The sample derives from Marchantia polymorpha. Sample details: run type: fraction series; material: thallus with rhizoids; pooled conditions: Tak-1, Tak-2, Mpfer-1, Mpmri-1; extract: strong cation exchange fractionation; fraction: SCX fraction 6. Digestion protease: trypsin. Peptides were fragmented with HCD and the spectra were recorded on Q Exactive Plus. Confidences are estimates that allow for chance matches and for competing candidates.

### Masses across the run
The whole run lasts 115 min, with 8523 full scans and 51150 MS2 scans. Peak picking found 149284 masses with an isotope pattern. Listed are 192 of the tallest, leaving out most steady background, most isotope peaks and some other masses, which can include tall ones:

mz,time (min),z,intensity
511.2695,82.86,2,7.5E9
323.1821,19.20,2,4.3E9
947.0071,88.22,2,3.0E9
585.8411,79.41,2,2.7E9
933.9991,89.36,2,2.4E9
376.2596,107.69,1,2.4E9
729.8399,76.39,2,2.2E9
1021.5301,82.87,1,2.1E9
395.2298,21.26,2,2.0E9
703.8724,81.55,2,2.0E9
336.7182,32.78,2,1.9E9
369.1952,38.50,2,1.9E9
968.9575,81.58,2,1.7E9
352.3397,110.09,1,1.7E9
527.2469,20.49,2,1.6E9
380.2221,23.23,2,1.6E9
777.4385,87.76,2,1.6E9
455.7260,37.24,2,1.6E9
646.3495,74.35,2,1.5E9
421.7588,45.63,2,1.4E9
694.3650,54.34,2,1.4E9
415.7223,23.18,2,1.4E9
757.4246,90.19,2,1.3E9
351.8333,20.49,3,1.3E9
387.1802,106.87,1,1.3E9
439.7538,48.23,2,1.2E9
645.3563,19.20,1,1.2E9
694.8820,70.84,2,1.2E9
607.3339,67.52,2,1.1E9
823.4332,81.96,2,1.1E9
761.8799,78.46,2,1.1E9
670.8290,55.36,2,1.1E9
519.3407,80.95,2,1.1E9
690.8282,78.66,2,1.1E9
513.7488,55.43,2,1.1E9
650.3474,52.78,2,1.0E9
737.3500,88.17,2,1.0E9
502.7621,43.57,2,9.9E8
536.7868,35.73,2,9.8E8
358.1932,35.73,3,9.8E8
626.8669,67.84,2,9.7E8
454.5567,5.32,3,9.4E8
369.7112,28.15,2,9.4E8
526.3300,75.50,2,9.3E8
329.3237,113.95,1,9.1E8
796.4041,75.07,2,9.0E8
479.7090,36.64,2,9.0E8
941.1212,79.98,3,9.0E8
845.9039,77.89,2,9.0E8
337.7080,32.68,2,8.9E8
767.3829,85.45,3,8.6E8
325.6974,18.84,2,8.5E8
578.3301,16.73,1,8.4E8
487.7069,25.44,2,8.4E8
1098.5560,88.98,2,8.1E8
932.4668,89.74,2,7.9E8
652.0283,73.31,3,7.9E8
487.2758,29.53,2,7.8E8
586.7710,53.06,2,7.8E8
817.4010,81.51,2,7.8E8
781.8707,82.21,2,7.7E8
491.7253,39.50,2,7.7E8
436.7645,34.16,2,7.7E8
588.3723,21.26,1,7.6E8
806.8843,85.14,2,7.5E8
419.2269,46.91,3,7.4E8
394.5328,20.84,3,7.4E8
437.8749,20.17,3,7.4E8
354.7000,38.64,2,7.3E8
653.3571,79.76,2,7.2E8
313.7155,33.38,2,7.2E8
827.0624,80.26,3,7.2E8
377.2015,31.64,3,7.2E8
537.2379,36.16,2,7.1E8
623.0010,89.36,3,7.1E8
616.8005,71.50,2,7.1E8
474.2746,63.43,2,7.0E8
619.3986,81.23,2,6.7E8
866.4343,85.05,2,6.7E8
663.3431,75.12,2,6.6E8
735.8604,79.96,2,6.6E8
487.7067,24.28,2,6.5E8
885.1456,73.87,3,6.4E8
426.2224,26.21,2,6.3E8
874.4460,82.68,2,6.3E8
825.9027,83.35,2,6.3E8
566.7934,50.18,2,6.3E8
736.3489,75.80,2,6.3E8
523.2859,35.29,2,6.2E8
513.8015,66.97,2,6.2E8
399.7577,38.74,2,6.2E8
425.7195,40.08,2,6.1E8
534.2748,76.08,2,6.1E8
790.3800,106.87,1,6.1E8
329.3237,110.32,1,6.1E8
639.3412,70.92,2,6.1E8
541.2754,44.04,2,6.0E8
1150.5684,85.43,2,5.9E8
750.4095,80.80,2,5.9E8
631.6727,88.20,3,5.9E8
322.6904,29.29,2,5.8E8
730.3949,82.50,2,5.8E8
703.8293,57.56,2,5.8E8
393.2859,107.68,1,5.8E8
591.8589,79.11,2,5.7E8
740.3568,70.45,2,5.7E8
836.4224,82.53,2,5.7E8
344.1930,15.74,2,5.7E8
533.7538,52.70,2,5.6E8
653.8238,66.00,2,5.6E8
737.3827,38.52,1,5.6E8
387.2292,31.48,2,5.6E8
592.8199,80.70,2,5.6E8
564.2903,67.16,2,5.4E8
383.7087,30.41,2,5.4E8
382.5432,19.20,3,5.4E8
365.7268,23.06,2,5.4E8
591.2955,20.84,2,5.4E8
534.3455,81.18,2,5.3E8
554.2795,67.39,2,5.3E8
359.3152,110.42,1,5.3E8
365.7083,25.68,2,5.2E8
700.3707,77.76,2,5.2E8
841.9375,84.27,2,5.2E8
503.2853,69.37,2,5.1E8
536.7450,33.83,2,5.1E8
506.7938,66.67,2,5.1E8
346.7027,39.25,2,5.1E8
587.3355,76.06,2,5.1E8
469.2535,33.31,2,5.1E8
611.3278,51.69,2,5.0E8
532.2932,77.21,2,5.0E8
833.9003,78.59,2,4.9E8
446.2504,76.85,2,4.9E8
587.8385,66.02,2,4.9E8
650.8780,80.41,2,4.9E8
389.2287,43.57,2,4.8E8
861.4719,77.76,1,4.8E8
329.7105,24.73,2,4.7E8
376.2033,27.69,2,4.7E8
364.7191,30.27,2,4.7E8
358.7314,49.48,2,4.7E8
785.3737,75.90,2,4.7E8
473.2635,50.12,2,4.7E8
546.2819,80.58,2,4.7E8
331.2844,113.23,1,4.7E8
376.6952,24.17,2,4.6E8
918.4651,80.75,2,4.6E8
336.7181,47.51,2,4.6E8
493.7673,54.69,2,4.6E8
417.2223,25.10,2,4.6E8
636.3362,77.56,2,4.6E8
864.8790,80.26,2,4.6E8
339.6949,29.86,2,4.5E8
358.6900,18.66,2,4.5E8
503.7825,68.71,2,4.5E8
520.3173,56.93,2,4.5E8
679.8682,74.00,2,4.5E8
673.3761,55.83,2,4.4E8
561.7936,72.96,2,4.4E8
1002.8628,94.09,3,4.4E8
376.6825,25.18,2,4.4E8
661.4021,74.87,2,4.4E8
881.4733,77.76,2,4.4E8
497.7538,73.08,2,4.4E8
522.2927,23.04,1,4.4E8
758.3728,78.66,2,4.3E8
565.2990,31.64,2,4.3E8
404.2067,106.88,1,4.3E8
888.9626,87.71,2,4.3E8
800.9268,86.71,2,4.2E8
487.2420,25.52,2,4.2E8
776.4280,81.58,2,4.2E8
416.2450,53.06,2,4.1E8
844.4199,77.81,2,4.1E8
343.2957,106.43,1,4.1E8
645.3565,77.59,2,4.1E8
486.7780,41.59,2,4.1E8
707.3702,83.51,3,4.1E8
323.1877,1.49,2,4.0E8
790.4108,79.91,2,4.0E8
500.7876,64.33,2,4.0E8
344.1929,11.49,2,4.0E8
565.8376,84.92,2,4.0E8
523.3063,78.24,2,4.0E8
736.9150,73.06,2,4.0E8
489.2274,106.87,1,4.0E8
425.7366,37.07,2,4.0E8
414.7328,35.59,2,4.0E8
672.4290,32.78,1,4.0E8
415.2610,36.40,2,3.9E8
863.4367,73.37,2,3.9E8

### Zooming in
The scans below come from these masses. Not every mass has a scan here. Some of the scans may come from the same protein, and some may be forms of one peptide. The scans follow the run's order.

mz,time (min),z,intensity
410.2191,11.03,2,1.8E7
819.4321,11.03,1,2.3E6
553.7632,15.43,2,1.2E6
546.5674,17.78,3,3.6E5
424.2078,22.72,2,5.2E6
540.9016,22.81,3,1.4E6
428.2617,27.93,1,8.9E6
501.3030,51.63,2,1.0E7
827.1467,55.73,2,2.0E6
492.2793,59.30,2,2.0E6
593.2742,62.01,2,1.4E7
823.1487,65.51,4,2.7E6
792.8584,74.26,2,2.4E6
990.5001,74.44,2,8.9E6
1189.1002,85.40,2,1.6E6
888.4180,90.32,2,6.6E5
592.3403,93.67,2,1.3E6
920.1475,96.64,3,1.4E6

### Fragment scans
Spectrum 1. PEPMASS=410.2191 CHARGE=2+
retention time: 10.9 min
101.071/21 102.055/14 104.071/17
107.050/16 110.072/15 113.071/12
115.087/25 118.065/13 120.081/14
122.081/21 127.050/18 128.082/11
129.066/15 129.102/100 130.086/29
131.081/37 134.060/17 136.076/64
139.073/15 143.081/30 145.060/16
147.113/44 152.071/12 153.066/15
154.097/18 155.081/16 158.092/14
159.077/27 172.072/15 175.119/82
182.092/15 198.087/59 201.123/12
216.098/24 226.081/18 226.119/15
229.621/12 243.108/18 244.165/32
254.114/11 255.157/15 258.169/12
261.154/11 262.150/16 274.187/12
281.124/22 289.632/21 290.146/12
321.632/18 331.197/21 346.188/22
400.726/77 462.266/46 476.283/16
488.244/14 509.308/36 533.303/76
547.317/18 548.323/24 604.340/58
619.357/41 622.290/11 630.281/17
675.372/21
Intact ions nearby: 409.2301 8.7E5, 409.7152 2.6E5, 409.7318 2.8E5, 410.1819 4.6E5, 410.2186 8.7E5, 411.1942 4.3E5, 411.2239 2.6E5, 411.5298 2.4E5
Peptide call: GSAAASSLR
How sure: 99%
Alternative assignments: none in contention
Matched peaks:
101.071/21[?] 102.055/14[?] 104.071/17[?]
107.050/16[?] 110.072/15[?] 113.071/12[?]
115.087/25[?] 118.065/13[?] 120.081/14[?]
122.081/21[?] 127.050/18[b2-H2O] 128.082/11[?]
129.066/15[?] 129.102/100[?] 130.086/29[?]
131.081/37[?] 134.060/17[?] 136.076/64[?]
139.073/15[?] 143.081/30[?] 145.060/16[b2]
147.113/44[?] 152.071/12[?] 153.066/15[?]
154.097/18[?] 155.081/16[?] 158.092/14[y1-NH3]
159.077/27[?] 172.072/15[?] 175.119/82[y1]
182.092/15[?] 198.087/59[b3-H2O] 201.123/12[?]
216.098/24[b3] 226.081/18[?] 226.119/15[?]
229.621/12[?] 243.108/18[?] 244.165/32[?]
254.114/11[?] 255.157/15[?] 258.169/12[?]
261.154/11[?] 262.150/16[?] 274.187/12[?]
281.124/22[?] 289.632/21[?] 290.146/12[?]
321.632/18[?] 331.197/21[?] 346.188/22[?]
400.726/77[?] 462.266/46[y4] 476.283/16[?]
488.244/14[?] 509.308/36[?] 533.303/76[y5]
547.317/18[?] 548.323/24[?] 604.340/58[y6]
619.357/41[?] 622.290/11[?] 630.281/17[?]
675.372/21[y7]

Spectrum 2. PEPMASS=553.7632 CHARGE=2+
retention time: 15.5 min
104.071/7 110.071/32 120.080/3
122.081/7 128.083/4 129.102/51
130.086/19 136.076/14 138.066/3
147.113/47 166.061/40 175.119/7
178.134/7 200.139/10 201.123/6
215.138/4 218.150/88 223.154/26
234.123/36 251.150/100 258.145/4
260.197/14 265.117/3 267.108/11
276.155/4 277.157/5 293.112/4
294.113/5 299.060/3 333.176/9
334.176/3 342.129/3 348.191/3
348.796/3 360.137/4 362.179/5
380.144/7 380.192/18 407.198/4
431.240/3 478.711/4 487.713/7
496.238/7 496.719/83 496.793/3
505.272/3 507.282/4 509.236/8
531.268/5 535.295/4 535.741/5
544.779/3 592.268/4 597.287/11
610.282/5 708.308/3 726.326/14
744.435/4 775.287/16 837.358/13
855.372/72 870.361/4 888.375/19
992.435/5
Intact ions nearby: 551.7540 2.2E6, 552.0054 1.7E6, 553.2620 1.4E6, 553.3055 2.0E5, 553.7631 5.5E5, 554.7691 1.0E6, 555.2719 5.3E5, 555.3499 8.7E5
Peptide call: LHEETYDAK at M+1
How sure: 99%
Alternative assignments: none in contention
Matched peaks:
104.071/7[?] 110.071/32[H immonium] 120.080/3[?]
122.081/7[?] 128.083/4[?] 129.102/51[y1-H2O]
130.086/19[y1-NH3] 136.076/14[Y immonium] 138.066/3[?]
147.113/47[y1] 166.061/40[?] 175.119/7[?]
178.134/7[?] 200.139/10[y2-H2O] 201.123/6[y2-NH3]
215.138/4[?] 218.150/88[y2] 223.154/26[a2]
234.123/36[?] 251.150/100[b2] 258.145/4[?]
260.197/14[?] 265.117/3[TY internal] 267.108/11[HE internal]
276.155/4[?] 277.157/5[?] 293.112/4[?]
294.113/5[?] 299.060/3[?] 333.176/9[y3]
334.176/3[?] 342.129/3[EET-H2O internal] 348.191/3[?]
348.796/3[?] 360.137/4[EET internal] 362.179/5[b3-H2O]
380.144/7[TYD internal] 380.192/18[b3] 407.198/4[?]
431.240/3[?] 478.711/4[?] 487.713/7[y8-H2O^2]
496.238/7[y4] 496.719/83[y8^2] 496.793/3[?]
505.272/3[?] 507.282/4[?] 509.236/8[b4]
531.268/5[?] 535.295/4[?] 535.741/5[?]
544.779/3[?] 592.268/4[b5-H2O] 597.287/11[y5]
610.282/5[b5] 708.308/3[?] 726.326/14[y6]
744.435/4[?] 775.287/16[?] 837.358/13[y7-H2O]
855.372/72[y7] 870.361/4[b7-H2O] 888.375/19[b7]
992.435/5[y8]

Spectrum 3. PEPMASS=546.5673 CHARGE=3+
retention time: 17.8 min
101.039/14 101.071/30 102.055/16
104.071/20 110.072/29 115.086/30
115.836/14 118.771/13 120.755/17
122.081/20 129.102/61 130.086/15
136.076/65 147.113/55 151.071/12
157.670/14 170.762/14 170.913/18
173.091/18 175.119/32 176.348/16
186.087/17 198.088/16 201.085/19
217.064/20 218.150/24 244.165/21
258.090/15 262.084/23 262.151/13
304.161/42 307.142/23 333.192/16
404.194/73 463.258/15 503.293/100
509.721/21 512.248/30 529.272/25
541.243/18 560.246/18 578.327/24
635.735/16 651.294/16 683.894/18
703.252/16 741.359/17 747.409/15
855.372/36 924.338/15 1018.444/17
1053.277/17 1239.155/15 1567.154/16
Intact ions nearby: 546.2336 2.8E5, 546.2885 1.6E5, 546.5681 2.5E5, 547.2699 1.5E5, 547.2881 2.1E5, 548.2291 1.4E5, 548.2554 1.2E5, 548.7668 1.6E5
Peptide call: M(ox)NGQATYDAQHPC(cam)K at M+1
How sure: 99%
Alternative assignments: none in contention
Matched peaks:
101.039/14[?] 101.071/30[Q immonium] 102.055/16[?]
104.071/20[?] 110.072/29[H immonium] 115.086/30[?]
115.836/14[?] 118.771/13[?] 120.755/17[?]
122.081/20[?] 129.102/61[y1-H2O] 130.086/15[y1-NH3]
136.076/65[Y immonium] 147.113/55[y1] 151.071/12[?]
157.670/14[?] 170.762/14[?] 170.913/18[?]
173.091/18[?] 175.119/32[?] 176.348/16[?]
186.087/17[?] 198.088/16[b2-CH4SO] 201.085/19[?]
217.064/20[?] 218.150/24[?] 244.165/21[?]
258.090/15[?] 262.084/23[b2] 262.151/13[?]
304.161/42[?] 307.142/23[y2] 333.192/16[?]
404.194/73[y3] 463.258/15[?] 503.293/100[?]
509.721/21[y8^2] 512.248/30[?] 529.272/25[?]
541.243/18[?] 560.246/18[y9^2] 578.327/24[?]
635.735/16[?] 651.294/16[?] 683.894/18[?]
703.252/16[?] 741.359/17[?] 747.409/15[?]
855.372/36[y7] 924.338/15[?] 1018.444/17[y8]
1053.277/17[?] 1239.155/15[?] 1567.154/16[?]

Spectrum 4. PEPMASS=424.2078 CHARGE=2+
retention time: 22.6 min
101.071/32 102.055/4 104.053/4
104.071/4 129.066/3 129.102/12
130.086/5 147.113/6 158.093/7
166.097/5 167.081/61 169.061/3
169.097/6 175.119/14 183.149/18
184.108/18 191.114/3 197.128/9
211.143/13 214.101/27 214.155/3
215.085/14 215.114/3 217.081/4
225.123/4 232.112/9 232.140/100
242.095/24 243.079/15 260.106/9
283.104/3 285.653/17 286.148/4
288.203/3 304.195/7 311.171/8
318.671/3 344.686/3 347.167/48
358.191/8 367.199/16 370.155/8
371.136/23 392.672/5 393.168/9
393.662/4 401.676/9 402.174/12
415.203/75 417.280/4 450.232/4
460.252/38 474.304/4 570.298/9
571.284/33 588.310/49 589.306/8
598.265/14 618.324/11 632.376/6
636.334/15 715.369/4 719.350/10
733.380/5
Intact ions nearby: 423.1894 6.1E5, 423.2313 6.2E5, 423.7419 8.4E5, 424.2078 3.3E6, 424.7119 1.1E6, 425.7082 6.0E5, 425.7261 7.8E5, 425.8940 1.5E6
Peptide call: QMQLDGR
How sure: 99%
Alternative assignments: none in contention
Matched peaks:
101.071/32[a1] 102.055/4[?] 104.053/4[M immonium]
104.071/4[?] 129.066/3[?] 129.102/12[?]
130.086/5[?] 147.113/6[?] 158.093/7[y1-NH3]
166.097/5[?] 167.081/61[?] 169.061/3[?]
169.097/6[?] 175.119/14[y1] 183.149/18[?]
184.108/18[?] 191.114/3[?] 197.128/9[?]
211.143/13[?] 214.101/27[?] 214.155/3[?]
215.085/14[?] 215.114/3[y2-NH3] 217.081/4[?]
225.123/4[?] 232.112/9[a2] 232.140/100[y2]
242.095/24[b2-H2O] 243.079/15[b2-NH3] 260.106/9[b2]
283.104/3[?] 285.653/17[y5-H2O^2] 286.148/4[y5-NH3^2]
288.203/3[?] 304.195/7[?] 311.171/8[?]
318.671/3[?] 344.686/3[?] 347.167/48[y3]
358.191/8[?] 367.199/16[?] 370.155/8[b3-H2O]
371.136/23[b3-NH3] 392.672/5[?] 393.168/9[?]
393.662/4[?] 401.676/9[?] 402.174/12[?]
415.203/75[p-H2O^2] 417.280/4[?] 450.232/4[?]
460.252/38[y4] 474.304/4[?] 570.298/9[y5-H2O]
571.284/33[y5-NH3] 588.310/49[y5] 589.306/8[?]
598.265/14[b5-H2O] 618.324/11[?] 632.376/6[?]
636.334/15[?] 715.369/4[?] 719.350/10[y6]
733.380/5[?]

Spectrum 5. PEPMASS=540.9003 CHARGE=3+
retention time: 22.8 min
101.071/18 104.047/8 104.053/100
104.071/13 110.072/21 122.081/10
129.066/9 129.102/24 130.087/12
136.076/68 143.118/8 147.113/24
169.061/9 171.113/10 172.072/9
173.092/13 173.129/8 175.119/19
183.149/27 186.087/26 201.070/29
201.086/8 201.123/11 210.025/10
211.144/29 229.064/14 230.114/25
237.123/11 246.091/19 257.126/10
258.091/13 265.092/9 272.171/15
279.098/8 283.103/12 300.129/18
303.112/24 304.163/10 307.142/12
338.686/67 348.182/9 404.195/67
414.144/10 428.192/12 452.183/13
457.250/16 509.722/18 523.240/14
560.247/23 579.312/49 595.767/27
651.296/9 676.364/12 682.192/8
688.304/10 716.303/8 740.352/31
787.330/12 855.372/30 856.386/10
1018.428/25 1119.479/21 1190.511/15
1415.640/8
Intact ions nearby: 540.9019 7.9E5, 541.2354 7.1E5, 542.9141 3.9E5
Peptide call: MNGQATYDAQHPC(cam)K
How sure: 99%
Alternative assignments: none in contention
Matched peaks:
101.071/18[Q immonium] 104.047/8[?] 104.053/100[M immonium]
104.071/13[?] 110.072/21[H immonium] 122.081/10[?]
129.066/9[?] 129.102/24[y1-H2O] 130.087/12[y1-NH3]
136.076/68[Y immonium] 143.118/8[?] 147.113/24[y1]
169.061/9[?] 171.113/10[?] 172.072/9[NG internal]
173.092/13[AT internal] 173.129/8[?] 175.119/19[?]
183.149/27[?] 186.087/26[GQ internal] 201.070/29[?]
201.086/8[?] 201.123/11[?] 210.025/10[?]
211.144/29[?] 229.064/14[b2-NH3] 230.114/25[?]
237.123/11[?] 246.091/19[b2] 257.126/10[GQA internal]
258.091/13[PC(cam) internal] 265.092/9[?] 272.171/15[?]
279.098/8[YD internal] 283.103/12[?] 300.129/18[NGQ internal]
303.112/24[b3] 304.163/10[?] 307.142/12[y2]
338.686/67[?] 348.182/9[?] 404.195/67[y3]
414.144/10[b4-NH3] 428.192/12[y7^2] 452.183/13[?]
457.250/16[?] 509.722/18[y8^2] 523.240/14[y4-H2O]
560.247/23[y9^2] 579.312/49[?] 595.767/27[y10^2]
651.296/9[?] 676.364/12[?] 682.192/8[?]
688.304/10[y12^2] 716.303/8[?] 740.352/31[y6]
787.330/12[?] 855.372/30[y7] 856.386/10[?]
1018.428/25[y8] 1119.479/21[y9] 1190.511/15[y10]
1415.640/8[?]

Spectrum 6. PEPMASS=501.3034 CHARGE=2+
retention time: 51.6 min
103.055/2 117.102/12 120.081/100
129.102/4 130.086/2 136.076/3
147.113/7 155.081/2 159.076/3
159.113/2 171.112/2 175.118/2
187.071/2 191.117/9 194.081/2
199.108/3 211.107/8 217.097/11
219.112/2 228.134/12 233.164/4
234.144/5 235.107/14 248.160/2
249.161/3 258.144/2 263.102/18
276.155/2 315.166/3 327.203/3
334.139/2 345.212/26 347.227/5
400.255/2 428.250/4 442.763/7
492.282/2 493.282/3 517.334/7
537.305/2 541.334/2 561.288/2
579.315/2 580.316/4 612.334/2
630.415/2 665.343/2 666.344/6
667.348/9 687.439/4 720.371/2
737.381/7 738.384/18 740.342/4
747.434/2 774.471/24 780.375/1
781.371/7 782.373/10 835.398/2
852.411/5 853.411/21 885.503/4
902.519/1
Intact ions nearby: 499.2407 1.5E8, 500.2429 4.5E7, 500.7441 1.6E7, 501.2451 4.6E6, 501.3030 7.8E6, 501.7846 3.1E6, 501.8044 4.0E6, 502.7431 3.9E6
Peptide call: VQSGIGLISK
How sure: 99%
Alternative assignments: none in contention
Matched peaks:
103.055/2[?] 117.102/12[?] 120.081/100[?]
129.102/4[y1-H2O] 130.086/2[y1-NH3] 136.076/3[?]
147.113/7[y1] 155.081/2[?] 159.076/3[?]
159.113/2[?] 171.112/2[?] 175.118/2[?]
187.071/2[?] 191.117/9[?] 194.081/2[?]
199.108/3[?] 211.107/8[b2-NH3] 217.097/11[?]
219.112/2[?] 228.134/12[b2] 233.164/4[?]
234.144/5[y2] 235.107/14[?] 248.160/2[?]
249.161/3[?] 258.144/2[SGI internal] 263.102/18[?]
276.155/2[?] 315.166/3[b3] 327.203/3[?]
334.139/2[?] 345.212/26[?] 347.227/5[y3]
400.255/2[?] 428.250/4[?] 442.763/7[y9-H2O^2]
492.282/2[?] 493.282/3[?] 517.334/7[y5]
537.305/2[?] 541.334/2[?] 561.288/2[?]
579.315/2[?] 580.316/4[?] 612.334/2[?]
630.415/2[y6] 665.343/2[?] 666.344/6[?]
667.348/9[?] 687.439/4[y7] 720.371/2[?]
737.381/7[?] 738.384/18[?] 740.342/4[?]
747.434/2[?] 774.471/24[y8] 780.375/1[?]
781.371/7[?] 782.373/10[?] 835.398/2[?]
852.411/5[?] 853.411/21[?] 885.503/4[y9-NH3]
902.519/1[y9]
Apparently also in the isolation window: FDASSFPTK (2+), giving y2 248.160, b2 263.102, b3 334.139, y3 345.212, y4 492.282, y5 579.315, y6 666.344, y7 737.381, y8 852.411

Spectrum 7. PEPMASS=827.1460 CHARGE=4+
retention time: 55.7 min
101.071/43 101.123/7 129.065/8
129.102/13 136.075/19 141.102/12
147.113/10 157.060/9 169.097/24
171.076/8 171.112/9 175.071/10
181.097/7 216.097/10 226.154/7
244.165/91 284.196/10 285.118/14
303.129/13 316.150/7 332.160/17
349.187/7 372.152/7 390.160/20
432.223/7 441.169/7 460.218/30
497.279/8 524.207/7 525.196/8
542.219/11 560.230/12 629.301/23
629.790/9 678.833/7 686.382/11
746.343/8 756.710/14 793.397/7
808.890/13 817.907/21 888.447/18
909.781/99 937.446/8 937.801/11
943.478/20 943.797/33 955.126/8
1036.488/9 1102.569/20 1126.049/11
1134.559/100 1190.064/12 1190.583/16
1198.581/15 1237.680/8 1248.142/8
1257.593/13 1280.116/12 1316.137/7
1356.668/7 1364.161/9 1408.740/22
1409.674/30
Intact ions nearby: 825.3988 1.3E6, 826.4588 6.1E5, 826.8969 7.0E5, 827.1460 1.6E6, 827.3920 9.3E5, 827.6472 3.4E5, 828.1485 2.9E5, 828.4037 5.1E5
Peptide call: SSQSSTPAYQPVTM(ox)RPVDVPEETDEGPQKK at M+1
How sure: 85%
Alternative assignments: something unlisted (15%)
Matched peaks:
101.071/43[Q immonium] 101.123/7[?] 129.065/8[?]
129.102/13[y1-H2O] 136.075/19[Y immonium] 141.102/12[PA-CO internal]
147.113/10[y1] 157.060/9[b2-H2O] 169.097/24[PA internal]
171.076/8[?] 171.112/9[?] 175.071/10[b2]
181.097/7[?] 216.097/10[SQ internal] 226.154/7[?]
244.165/91[?] 284.196/10[?] 285.118/14[b3-H2O]
303.129/13[b3] 316.150/7[?] 332.160/17[PAY internal]
349.187/7[?] 372.152/7[b4-H2O] 390.160/20[b4]
432.223/7[?] 441.169/7[?] 460.218/30[PAYQ internal]
497.279/8[?] 524.207/7[?] 525.196/8[?]
542.219/11[?] 560.230/12[b6-H2O] 629.301/23[y11^2]
629.790/9[?] 678.833/7[y12^2] 686.382/11[y6]
746.343/8[?] 756.710/14[y20^3] 793.397/7[?]
808.890/13[?] 817.907/21[?] 888.447/18[?]
909.781/99[y24^3] 937.446/8[?] 937.801/11[?]
943.478/20[?] 943.797/33[?] 955.126/8[?]
1036.488/9[y18^2] 1102.569/20[?] 1126.049/11[y20-NH3^2]
1134.559/100[y20^2] 1190.064/12[y21-NH3^2] 1190.583/16[?]
1198.581/15[y21^2] 1237.680/8[?] 1248.142/8[?]
1257.593/13[y11] 1280.116/12[y22^2] 1316.137/7[?]
1356.668/7[y12] 1364.161/9[y24^2] 1408.740/22[?]
1409.674/30[?]

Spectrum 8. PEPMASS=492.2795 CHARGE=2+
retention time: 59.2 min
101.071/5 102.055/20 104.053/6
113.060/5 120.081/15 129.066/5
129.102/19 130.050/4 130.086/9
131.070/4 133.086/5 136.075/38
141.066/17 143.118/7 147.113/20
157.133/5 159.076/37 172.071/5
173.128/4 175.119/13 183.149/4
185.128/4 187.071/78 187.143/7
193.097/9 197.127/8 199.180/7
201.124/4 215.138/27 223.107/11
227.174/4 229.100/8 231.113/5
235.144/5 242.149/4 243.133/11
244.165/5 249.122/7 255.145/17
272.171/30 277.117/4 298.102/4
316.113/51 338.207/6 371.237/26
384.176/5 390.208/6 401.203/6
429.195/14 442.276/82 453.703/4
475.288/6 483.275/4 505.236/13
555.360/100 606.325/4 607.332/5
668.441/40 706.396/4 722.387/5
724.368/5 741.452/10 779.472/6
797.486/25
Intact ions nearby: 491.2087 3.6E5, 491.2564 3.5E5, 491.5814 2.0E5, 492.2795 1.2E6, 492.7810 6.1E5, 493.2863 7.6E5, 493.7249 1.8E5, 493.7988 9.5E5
Peptide call: GEEILAVPR
How sure: 99%
Alternative assignments: none in contention
Matched peaks:
101.071/5[?] 102.055/20[E immonium] 104.053/6[?]
113.060/5[?] 120.081/15[?] 129.066/5[?]
129.102/19[?] 130.050/4[?] 130.086/9[?]
131.070/4[?] 133.086/5[?] 136.075/38[?]
141.066/17[?] 143.118/7[?] 147.113/20[?]
157.133/5[LA-CO internal] 159.076/37[a2] 172.071/5[?]
173.128/4[?] 175.119/13[y1] 183.149/4[?]
185.128/4[LA internal] 187.071/78[b2] 187.143/7[?]
193.097/9[?] 197.127/8[VP internal] 199.180/7[IL-CO internal]
201.124/4[?] 215.138/27[EI-CO internal] 223.107/11[?]
227.174/4[IL internal] 229.100/8[?] 231.113/5[?]
235.144/5[?] 242.149/4[?] 243.133/11[EI internal]
244.165/5[?] 249.122/7[?] 255.145/17[y2-NH3]
272.171/30[y2] 277.117/4[?] 298.102/4[b3-H2O]
316.113/51[b3] 338.207/6[?] 371.237/26[y3]
384.176/5[?] 390.208/6[?] 401.203/6[a4]
429.195/14[b4] 442.276/82[y4] 453.703/4[?]
475.288/6[?] 483.275/4[p-H2O^2] 505.236/13[?]
555.360/100[y5] 606.325/4[?] 607.332/5[?]
668.441/40[y6] 706.396/4[?] 722.387/5[?]
724.368/5[?] 741.452/10[?] 779.472/6[y7-H2O]
797.486/25[y7]

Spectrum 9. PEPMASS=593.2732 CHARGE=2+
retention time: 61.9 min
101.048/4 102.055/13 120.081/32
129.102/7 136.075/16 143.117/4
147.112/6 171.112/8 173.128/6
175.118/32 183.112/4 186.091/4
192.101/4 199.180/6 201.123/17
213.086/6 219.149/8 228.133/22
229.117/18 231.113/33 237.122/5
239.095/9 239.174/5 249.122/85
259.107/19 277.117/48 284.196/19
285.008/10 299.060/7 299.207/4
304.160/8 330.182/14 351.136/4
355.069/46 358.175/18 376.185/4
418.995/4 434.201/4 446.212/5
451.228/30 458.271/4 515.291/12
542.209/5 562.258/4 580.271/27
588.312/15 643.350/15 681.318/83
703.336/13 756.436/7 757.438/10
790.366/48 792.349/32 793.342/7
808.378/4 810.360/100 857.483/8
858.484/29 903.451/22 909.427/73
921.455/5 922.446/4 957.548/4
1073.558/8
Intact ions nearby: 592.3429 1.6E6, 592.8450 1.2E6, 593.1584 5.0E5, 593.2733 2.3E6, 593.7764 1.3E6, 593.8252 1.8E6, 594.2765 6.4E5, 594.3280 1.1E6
Peptide call: EFVETEFER
How sure: 99%
Alternative assignments: none in contention
Matched peaks:
101.048/4[?] 102.055/13[a1] 120.081/32[F immonium]
129.102/7[?] 136.075/16[?] 143.117/4[?]
147.112/6[?] 171.112/8[?] 173.128/6[?]
175.118/32[y1] 183.112/4[?] 186.091/4[?]
192.101/4[?] 199.180/6[?] 201.123/17[VE-CO internal]
213.086/6[?] 219.149/8[?] 228.133/22[?]
229.117/18[VE internal] 231.113/33[?] 237.122/5[?]
239.095/9[?] 239.174/5[?] 249.122/85[a2]
259.107/19[b2-H2O] 277.117/48[b2] 284.196/19[?]
285.008/10[?] 299.060/7[?] 299.207/4[?]
304.160/8[y2] 330.182/14[?] 351.136/4[?]
355.069/46[?] 358.175/18[b3-H2O] 376.185/4[b3]
418.995/4[?] 434.201/4[y3-NH3] 446.212/5[y7-H2O^2]
451.228/30[y3] 458.271/4[?] 515.291/12[?]
542.209/5[?] 562.258/4[y4-H2O] 580.271/27[y4]
588.312/15[?] 643.350/15[?] 681.318/83[y5]
703.336/13[?] 756.436/7[?] 757.438/10[?]
790.366/48[?] 792.349/32[y6-H2O] 793.342/7[?]
808.378/4[?] 810.360/100[y6] 857.483/8[?]
858.484/29[?] 903.451/22[?] 909.427/73[y7]
921.455/5[?] 922.446/4[?] 957.548/4[?]
1073.558/8[?]
Apparently also in the isolation window: GGLVTIQGPVSR (2+), giving b3 228.133, y4 458.271, y5 515.291, y6 643.350, y7 756.436, y8 857.483

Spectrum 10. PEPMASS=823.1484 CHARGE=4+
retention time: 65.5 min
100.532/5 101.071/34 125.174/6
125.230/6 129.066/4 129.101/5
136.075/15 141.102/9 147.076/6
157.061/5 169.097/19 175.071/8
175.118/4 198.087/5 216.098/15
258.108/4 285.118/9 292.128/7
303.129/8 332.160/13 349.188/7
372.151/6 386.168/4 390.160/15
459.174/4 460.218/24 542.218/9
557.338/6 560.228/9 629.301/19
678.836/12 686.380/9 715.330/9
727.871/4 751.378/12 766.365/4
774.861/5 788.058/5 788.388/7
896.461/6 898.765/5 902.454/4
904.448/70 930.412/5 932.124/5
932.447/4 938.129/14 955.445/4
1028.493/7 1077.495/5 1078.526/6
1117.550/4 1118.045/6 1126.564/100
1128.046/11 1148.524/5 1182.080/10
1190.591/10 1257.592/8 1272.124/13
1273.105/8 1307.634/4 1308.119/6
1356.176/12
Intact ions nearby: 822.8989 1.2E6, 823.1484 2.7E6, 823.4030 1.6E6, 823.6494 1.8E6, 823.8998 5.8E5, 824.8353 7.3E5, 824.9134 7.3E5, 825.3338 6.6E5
Peptide call: SSQSSTPAYQPVTMRPVDVPEETDEGPQKK at M+1
How sure: 99%
Alternative assignments: none in contention
Matched peaks:
100.532/5[?] 101.071/34[Q immonium] 125.174/6[?]
125.230/6[?] 129.066/4[?] 129.101/5[y1-H2O]
136.075/15[Y immonium] 141.102/9[PA-CO internal] 147.076/6[a2]
157.061/5[b2-H2O] 169.097/19[PA internal] 175.071/8[b2]
175.118/4[?] 198.087/5[SQ-H2O internal] 216.098/15[SQ internal]
258.108/4[?] 285.118/9[b3-H2O] 292.128/7[YQ internal]
303.129/8[b3] 332.160/13[PAY internal] 349.188/7[?]
372.151/6[b4-H2O] 386.168/4[?] 390.160/15[b4]
459.174/4[?] 460.218/24[PAYQ internal] 542.218/9[?]
557.338/6[y5] 560.228/9[b6-H2O] 629.301/19[y11^2]
678.836/12[y12^2] 686.380/9[y6] 715.330/9[?]
727.871/4[?] 751.378/12[y20^3] 766.365/4[?]
774.861/5[?] 788.058/5[?] 788.388/7[?]
896.461/6[?] 898.765/5[?] 902.454/4[y8]
904.448/70[y24^3] 930.412/5[?] 932.124/5[?]
932.447/4[?] 938.129/14[y25^3] 955.445/4[?]
1028.493/7[y18^2] 1077.495/5[?] 1078.526/6[?]
1117.550/4[y20-H2O^2] 1118.045/6[y20-NH3^2] 1126.564/100[y20^2]
1128.046/11[?] 1148.524/5[?] 1182.080/10[y21-NH3^2]
1190.591/10[y21^2] 1257.592/8[y11] 1272.124/13[y22^2]
1273.105/8[?] 1307.634/4[y23^2] 1308.119/6[?]
1356.176/12[y24^2]

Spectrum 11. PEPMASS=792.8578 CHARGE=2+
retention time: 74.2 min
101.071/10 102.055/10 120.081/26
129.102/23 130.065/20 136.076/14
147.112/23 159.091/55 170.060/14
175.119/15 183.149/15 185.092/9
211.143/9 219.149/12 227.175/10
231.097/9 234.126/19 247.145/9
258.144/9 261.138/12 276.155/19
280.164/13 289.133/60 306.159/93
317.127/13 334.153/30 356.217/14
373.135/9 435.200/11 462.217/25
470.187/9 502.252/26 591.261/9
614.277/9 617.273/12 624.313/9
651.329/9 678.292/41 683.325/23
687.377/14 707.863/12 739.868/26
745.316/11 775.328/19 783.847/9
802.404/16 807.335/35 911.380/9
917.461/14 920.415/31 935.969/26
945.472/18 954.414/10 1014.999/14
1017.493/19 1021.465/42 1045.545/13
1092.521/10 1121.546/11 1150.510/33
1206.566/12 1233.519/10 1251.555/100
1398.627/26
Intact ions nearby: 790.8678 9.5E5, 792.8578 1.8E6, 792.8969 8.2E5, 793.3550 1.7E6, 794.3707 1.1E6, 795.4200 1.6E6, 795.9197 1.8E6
Peptide call: WFTETLESEGEEK
How sure: 99%
Alternative assignments: none in contention
Matched peaks:
101.071/10[?] 102.055/10[E immonium] 120.081/26[F immonium]
129.102/23[y1-H2O] 130.065/20[?] 136.076/14[?]
147.112/23[y1] 159.091/55[W immonium] 170.060/14[?]
175.119/15[?] 183.149/15[?] 185.092/9[?]
211.143/9[?] 219.149/12[?] 227.175/10[?]
231.097/9[TE internal] 234.126/19[?] 247.145/9[?]
258.144/9[y2-H2O] 261.138/12[?] 276.155/19[y2]
280.164/13[?] 289.133/60[?] 306.159/93[a2]
317.127/13[?] 334.153/30[b2] 356.217/14[?]
373.135/9[?] 435.200/11[b3] 462.217/25[y4]
470.187/9[?] 502.252/26[?] 591.261/9[y5]
614.277/9[?] 617.273/12[y11-H2O^2] 624.313/9[?]
651.329/9[?] 678.292/41[y6] 683.325/23[?]
687.377/14[?] 707.863/12[?] 739.868/26[?]
745.316/11[?] 775.328/19[?] 783.847/9[p-H2O^2]
802.404/16[?] 807.335/35[y7] 911.380/9[?]
917.461/14[?] 920.415/31[y8] 935.969/26[?]
945.472/18[?] 954.414/10[?] 1014.999/14[?]
1017.493/19[?] 1021.465/42[y9] 1045.545/13[?]
1092.521/10[?] 1121.546/11[?] 1150.510/33[y10]
1206.566/12[?] 1233.519/10[?] 1251.555/100[y11]
1398.627/26[y12]

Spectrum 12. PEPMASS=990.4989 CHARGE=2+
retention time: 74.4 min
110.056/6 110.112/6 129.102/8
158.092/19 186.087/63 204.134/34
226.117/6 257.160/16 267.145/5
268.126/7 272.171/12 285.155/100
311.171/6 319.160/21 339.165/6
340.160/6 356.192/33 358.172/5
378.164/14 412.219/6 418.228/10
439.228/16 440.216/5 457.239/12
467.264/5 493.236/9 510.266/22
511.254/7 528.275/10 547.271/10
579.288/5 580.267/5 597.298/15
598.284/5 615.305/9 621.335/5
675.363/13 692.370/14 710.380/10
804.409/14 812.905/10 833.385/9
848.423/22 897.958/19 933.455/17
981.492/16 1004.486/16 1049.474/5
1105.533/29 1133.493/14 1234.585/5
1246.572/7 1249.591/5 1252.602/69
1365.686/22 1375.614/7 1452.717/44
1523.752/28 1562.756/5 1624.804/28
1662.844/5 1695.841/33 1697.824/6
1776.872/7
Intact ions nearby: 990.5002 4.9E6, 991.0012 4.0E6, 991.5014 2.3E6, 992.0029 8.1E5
Peptide call: no confident match

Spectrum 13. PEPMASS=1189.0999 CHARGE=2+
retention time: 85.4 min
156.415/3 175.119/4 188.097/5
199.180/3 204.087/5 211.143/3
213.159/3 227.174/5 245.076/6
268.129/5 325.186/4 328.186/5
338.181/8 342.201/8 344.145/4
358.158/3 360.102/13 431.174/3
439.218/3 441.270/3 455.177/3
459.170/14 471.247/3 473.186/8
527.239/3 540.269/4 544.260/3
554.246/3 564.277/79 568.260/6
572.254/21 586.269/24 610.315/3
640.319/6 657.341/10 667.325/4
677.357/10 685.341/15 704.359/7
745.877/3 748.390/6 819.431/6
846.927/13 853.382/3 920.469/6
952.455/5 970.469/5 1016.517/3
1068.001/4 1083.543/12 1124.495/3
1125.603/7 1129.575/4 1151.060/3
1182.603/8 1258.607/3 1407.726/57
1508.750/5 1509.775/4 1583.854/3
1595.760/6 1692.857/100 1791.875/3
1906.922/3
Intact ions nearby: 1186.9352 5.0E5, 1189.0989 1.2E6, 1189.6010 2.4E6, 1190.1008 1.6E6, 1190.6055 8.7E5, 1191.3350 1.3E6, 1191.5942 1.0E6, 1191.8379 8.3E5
Peptide call: LLDEDVPSTPGAVYTAAIPEYR
How sure: 99%
Alternative assignments: none in contention
Matched peaks:
156.415/3[?] 175.119/4[y1] 188.097/5[?]
199.180/3[a2] 204.087/5[?] 211.143/3[IP internal]
213.159/3[?] 227.174/5[b2] 245.076/6[DE internal]
268.129/5[?] 325.186/4[PGAV internal] 328.186/5[?]
338.181/8[y2] 342.201/8[b3] 344.145/4[EDV internal]
358.158/3[LDE internal] 360.102/13[DED internal] 431.174/3[?]
439.218/3[?] 441.270/3[?] 455.177/3[?]
459.170/14[DEDV internal] 471.247/3[b4] 473.186/8[LDED internal]
527.239/3[?] 540.269/4[?] 544.260/3[?]
554.246/3[?] 564.277/79[y4] 568.260/6[b5-H2O]
572.254/21[?] 586.269/24[b5] 610.315/3[?]
640.319/6[?] 657.341/10[a6] 667.325/4[b6-H2O]
677.357/10[y5] 685.341/15[b6] 704.359/7[y13^2]
745.877/3[y14-H2O^2] 748.390/6[y6] 819.431/6[y7]
846.927/13[y16^2] 853.382/3[?] 920.469/6[y8]
952.455/5[b9-H2O] 970.469/5[b9] 1016.517/3[?]
1068.001/4[?] 1083.543/12[y9] 1124.495/3[?]
1125.603/7[?] 1129.575/4[?] 1151.060/3[?]
1182.603/8[y10] 1258.607/3[?] 1407.726/57[y13]
1508.750/5[y14] 1509.775/4[?] 1583.854/3[?]
1595.760/6[?] 1692.857/100[y16] 1791.875/3[?]
1906.922/3[y18]

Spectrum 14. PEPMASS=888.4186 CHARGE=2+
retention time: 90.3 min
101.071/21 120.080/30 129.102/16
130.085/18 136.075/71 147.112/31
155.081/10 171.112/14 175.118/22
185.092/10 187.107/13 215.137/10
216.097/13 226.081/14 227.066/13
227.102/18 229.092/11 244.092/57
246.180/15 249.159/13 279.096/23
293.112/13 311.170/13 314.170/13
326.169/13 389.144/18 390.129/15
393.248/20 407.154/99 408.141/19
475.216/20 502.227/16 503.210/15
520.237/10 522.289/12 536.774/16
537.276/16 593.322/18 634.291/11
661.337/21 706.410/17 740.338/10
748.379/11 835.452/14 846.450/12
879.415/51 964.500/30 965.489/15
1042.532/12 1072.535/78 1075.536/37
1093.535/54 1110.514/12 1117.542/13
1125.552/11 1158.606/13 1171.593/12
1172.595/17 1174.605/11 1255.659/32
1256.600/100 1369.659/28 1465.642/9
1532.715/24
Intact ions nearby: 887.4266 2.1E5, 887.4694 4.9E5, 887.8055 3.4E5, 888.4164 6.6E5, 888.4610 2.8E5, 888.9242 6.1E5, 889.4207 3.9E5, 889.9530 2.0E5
Peptide call: QDYIYEEELAEFVK
How sure: 99%
Alternative assignments: none in contention
Matched peaks:
101.071/21[a1] 120.080/30[F immonium] 129.102/16[y1-H2O]
130.085/18[y1-NH3] 136.075/71[Y immonium] 147.112/31[y1]
155.081/10[?] 171.112/14[?] 175.118/22[?]
185.092/10[?] 187.107/13[?] 215.137/10[?]
216.097/13[a2] 226.081/14[b2-H2O] 227.066/13[b2-NH3]
227.102/18[?] 229.092/11[?] 244.092/57[b2]
246.180/15[y2] 249.159/13[?] 279.096/23[DY internal]
293.112/13[YE internal] 311.170/13[?] 314.170/13[ELA internal]
326.169/13[?] 389.144/18[b3-H2O] 390.129/15[b3-NH3]
393.248/20[y3] 407.154/99[b3] 408.141/19[?]
475.216/20[?] 502.227/16[b4-H2O] 503.210/15[b4-NH3]
520.237/10[b4] 522.289/12[y4] 536.774/16[?]
537.276/16[?] 593.322/18[y5] 634.291/11[?]
661.337/21[?] 706.410/17[y6] 740.338/10[?]
748.379/11[?] 835.452/14[y7] 846.450/12[?]
879.415/51[p-H2O^2] 964.500/30[y8] 965.489/15[?]
1042.532/12[?] 1072.535/78[?] 1075.536/37[?]
1093.535/54[y9] 1110.514/12[?] 1117.542/13[?]
1125.552/11[?] 1158.606/13[?] 1171.593/12[?]
1172.595/17[?] 1174.605/11[?] 1255.659/32[?]
1256.600/100[y10] 1369.659/28[?] 1465.642/9[?]
1532.715/24[?]

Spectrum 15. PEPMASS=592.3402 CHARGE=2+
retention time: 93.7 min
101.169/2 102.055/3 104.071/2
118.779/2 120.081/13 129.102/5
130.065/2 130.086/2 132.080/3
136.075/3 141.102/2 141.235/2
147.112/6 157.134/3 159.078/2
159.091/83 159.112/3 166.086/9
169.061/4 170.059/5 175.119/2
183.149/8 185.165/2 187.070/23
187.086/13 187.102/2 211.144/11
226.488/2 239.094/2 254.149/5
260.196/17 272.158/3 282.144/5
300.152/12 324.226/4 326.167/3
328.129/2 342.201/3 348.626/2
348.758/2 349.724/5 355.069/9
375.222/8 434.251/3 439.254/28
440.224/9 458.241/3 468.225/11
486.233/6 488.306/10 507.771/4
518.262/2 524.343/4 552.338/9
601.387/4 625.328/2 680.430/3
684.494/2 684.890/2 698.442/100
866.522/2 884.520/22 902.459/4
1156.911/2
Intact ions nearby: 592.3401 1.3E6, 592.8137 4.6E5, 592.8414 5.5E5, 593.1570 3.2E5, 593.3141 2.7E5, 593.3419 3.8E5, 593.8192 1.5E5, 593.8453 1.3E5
Peptide call: EGLWPILDLK
How sure: 99%
Alternative assignments: none in contention
Matched peaks:
101.169/2[?] 102.055/3[a1] 104.071/2[?]
118.779/2[?] 120.081/13[?] 129.102/5[y1-H2O]
130.065/2[?] 130.086/2[y1-NH3] 132.080/3[?]
136.075/3[?] 141.102/2[?] 141.235/2[?]
147.112/6[y1] 157.134/3[?] 159.078/2[a2]
159.091/83[W immonium] 159.112/3[?] 166.086/9[?]
169.061/4[b2-H2O] 170.059/5[?] 175.119/2[?]
183.149/8[PI-CO internal] 185.165/2[?] 187.070/23[b2]
187.086/13[?] 187.102/2[?] 211.144/11[PI internal]
226.488/2[?] 239.094/2[?] 254.149/5[?]
260.196/17[y2] 272.158/3[a3] 282.144/5[b3-H2O]
300.152/12[b3] 324.226/4[PIL internal] 326.167/3[?]
328.129/2[?] 342.201/3[ILD internal] 348.626/2[?]
348.758/2[?] 349.724/5[y6^2] 355.069/9[?]
375.222/8[y3] 434.251/3[y7-NH3^2] 439.254/28[PILD internal]
440.224/9[?] 458.241/3[a4] 468.225/11[b4-H2O]
486.233/6[b4] 488.306/10[y4] 507.771/4[?]
518.262/2[?] 524.343/4[?] 552.338/9[PILDL internal]
601.387/4[y5] 625.328/2[?] 680.430/3[y6-H2O]
684.494/2[?] 684.890/2[?] 698.442/100[y6]
866.522/2[?] 884.520/22[y7] 902.459/4[?]
1156.911/2[?]

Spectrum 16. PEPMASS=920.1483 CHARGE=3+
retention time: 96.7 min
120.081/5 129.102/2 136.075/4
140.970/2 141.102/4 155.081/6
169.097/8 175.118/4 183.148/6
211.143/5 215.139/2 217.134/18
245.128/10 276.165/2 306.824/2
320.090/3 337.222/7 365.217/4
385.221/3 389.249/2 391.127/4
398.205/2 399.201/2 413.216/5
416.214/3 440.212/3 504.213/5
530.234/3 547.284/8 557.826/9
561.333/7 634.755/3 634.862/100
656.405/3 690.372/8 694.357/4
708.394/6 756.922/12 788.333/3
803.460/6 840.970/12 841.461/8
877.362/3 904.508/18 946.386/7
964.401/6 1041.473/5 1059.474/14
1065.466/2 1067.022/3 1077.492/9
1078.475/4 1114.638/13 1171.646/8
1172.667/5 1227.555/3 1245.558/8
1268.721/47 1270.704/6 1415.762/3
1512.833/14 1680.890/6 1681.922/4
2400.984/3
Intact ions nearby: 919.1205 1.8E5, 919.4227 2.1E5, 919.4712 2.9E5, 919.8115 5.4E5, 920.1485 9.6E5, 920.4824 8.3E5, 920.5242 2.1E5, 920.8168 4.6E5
Peptide call: M(ox)GDALTGGSASLPAPFPGPITLETALTR at M+1
How sure: 99%
Alternative assignments: none in contention
Matched peaks:
120.081/5[F immonium] 129.102/2[?] 136.075/4[?]
140.970/2[?] 141.102/4[PA-CO internal] 155.081/6[PG internal]
169.097/8[PA internal] 175.118/4[y1] 183.148/6[LP-CO internal]
211.143/5[LP internal] 215.139/2[LT internal] 217.134/18[PF-CO internal]
245.128/10[PF internal] 276.165/2[y2] 306.824/2[?]
320.090/3[b3] 337.222/7[?] 365.217/4[PGPI internal]
385.221/3[?] 389.249/2[y3] 391.127/4[b4]
398.205/2[?] 399.201/2[PFPG internal] 413.216/5[PAPF internal]
416.214/3[?] 440.212/3[b5-CH4SO] 504.213/5[b5]
530.234/3[?] 547.284/8[?] 557.826/9[y10^2]
561.333/7[y5] 634.755/3[?] 634.862/100[y12^2]
656.405/3[?] 690.372/8[y6] 694.357/4[?]
708.394/6[y13^2] 756.922/12[y14^2] 788.333/3[?]
803.460/6[y7] 840.970/12[y16^2] 841.461/8[?]
877.362/3[b10] 904.508/18[y8] 946.386/7[b11-H2O]
964.401/6[b11] 1041.473/5[?] 1059.474/14[b12-H2O]
1065.466/2[?] 1067.022/3[?] 1077.492/9[b12]
1078.475/4[?] 1114.638/13[y10] 1171.646/8[?]
1172.667/5[?] 1227.555/3[b14-H2O] 1245.558/8[b14]
1268.721/47[y12] 1270.704/6[?] 1415.762/3[?]
1512.833/14[y14] 1680.890/6[?] 1681.922/4[?]
2400.984/3[?]

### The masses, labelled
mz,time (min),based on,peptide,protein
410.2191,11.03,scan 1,GSAAASSLR,Protein transport protein Sec61 subunit beta (A0A176W182)
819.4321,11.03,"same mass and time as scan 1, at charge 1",GSAAASSLR,Protein transport protein Sec61 subunit beta (A0A176W182)
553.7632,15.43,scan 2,LHEETYDAK at M+1,NADPH--cytochrome P450 reductase (A0A176VZK1)
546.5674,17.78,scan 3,M(ox)NGQATYDAQHPC(cam)K at M+1,NADPH--cytochrome P450 reductase (A0A176VZK1)
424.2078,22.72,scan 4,QMQLDGR,NADPH--cytochrome P450 reductase (A0A176VZK1)
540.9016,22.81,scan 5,MNGQATYDAQHPC(cam)K,NADPH--cytochrome P450 reductase (A0A176VZK1)
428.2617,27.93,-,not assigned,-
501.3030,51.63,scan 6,VQSGIGLISK,SET domain-containing protein (A0A176W6S5)
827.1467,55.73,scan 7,SSQSSTPAYQPVTM(ox)RPVDVPEETDEGPQKK at M+1,NADPH--cytochrome P450 reductase (A0A176VZK1)
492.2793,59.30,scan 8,GEEILAVPR,SET domain-containing protein (A0A176W6S5)
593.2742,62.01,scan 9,EFVETEFER,SET domain-containing protein (A0A176W6S5)
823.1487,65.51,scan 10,SSQSSTPAYQPVTMRPVDVPEETDEGPQKK at M+1,NADPH--cytochrome P450 reductase (A0A176VZK1)
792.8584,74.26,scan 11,WFTETLESEGEEK,NADPH--cytochrome P450 reductase (A0A176VZK1)
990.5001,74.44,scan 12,not assigned,-
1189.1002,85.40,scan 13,LLDEDVPSTPGAVYTAAIPEYR,NADPH--cytochrome P450 reductase (A0A176VZK1)
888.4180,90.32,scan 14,QDYIYEEELAEFVK,NADPH--cytochrome P450 reductase (A0A176VZK1)
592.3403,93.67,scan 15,EGLWPILDLK,NADPH--cytochrome P450 reductase (A0A176VZK1)
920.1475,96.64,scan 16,M(ox)GDALTGGSASLPAPFPGPITLETALTR at M+1,NADPH--cytochrome P450 reductase (A0A176VZK1)

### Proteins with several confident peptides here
- Scans 2, 3, 4, 5, 7, 10, 11, 13, 14, 15 and 16: 9 peptides of NADPH--cytochrome P450 reductase (AXG93_3786s1130, A0A176VZK1). These scans cover residues 132-161, 241-253, 315-346, 356-378, 450-477, 675-688 and 768-774 of its 780 residues.
- Scans 6, 8 and 9: 3 peptides of SET domain-containing protein (AXG93_638s1520, A0A176W6S5). These scans cover residues 106-115, 121-129 and 210-218 of its 527 residues.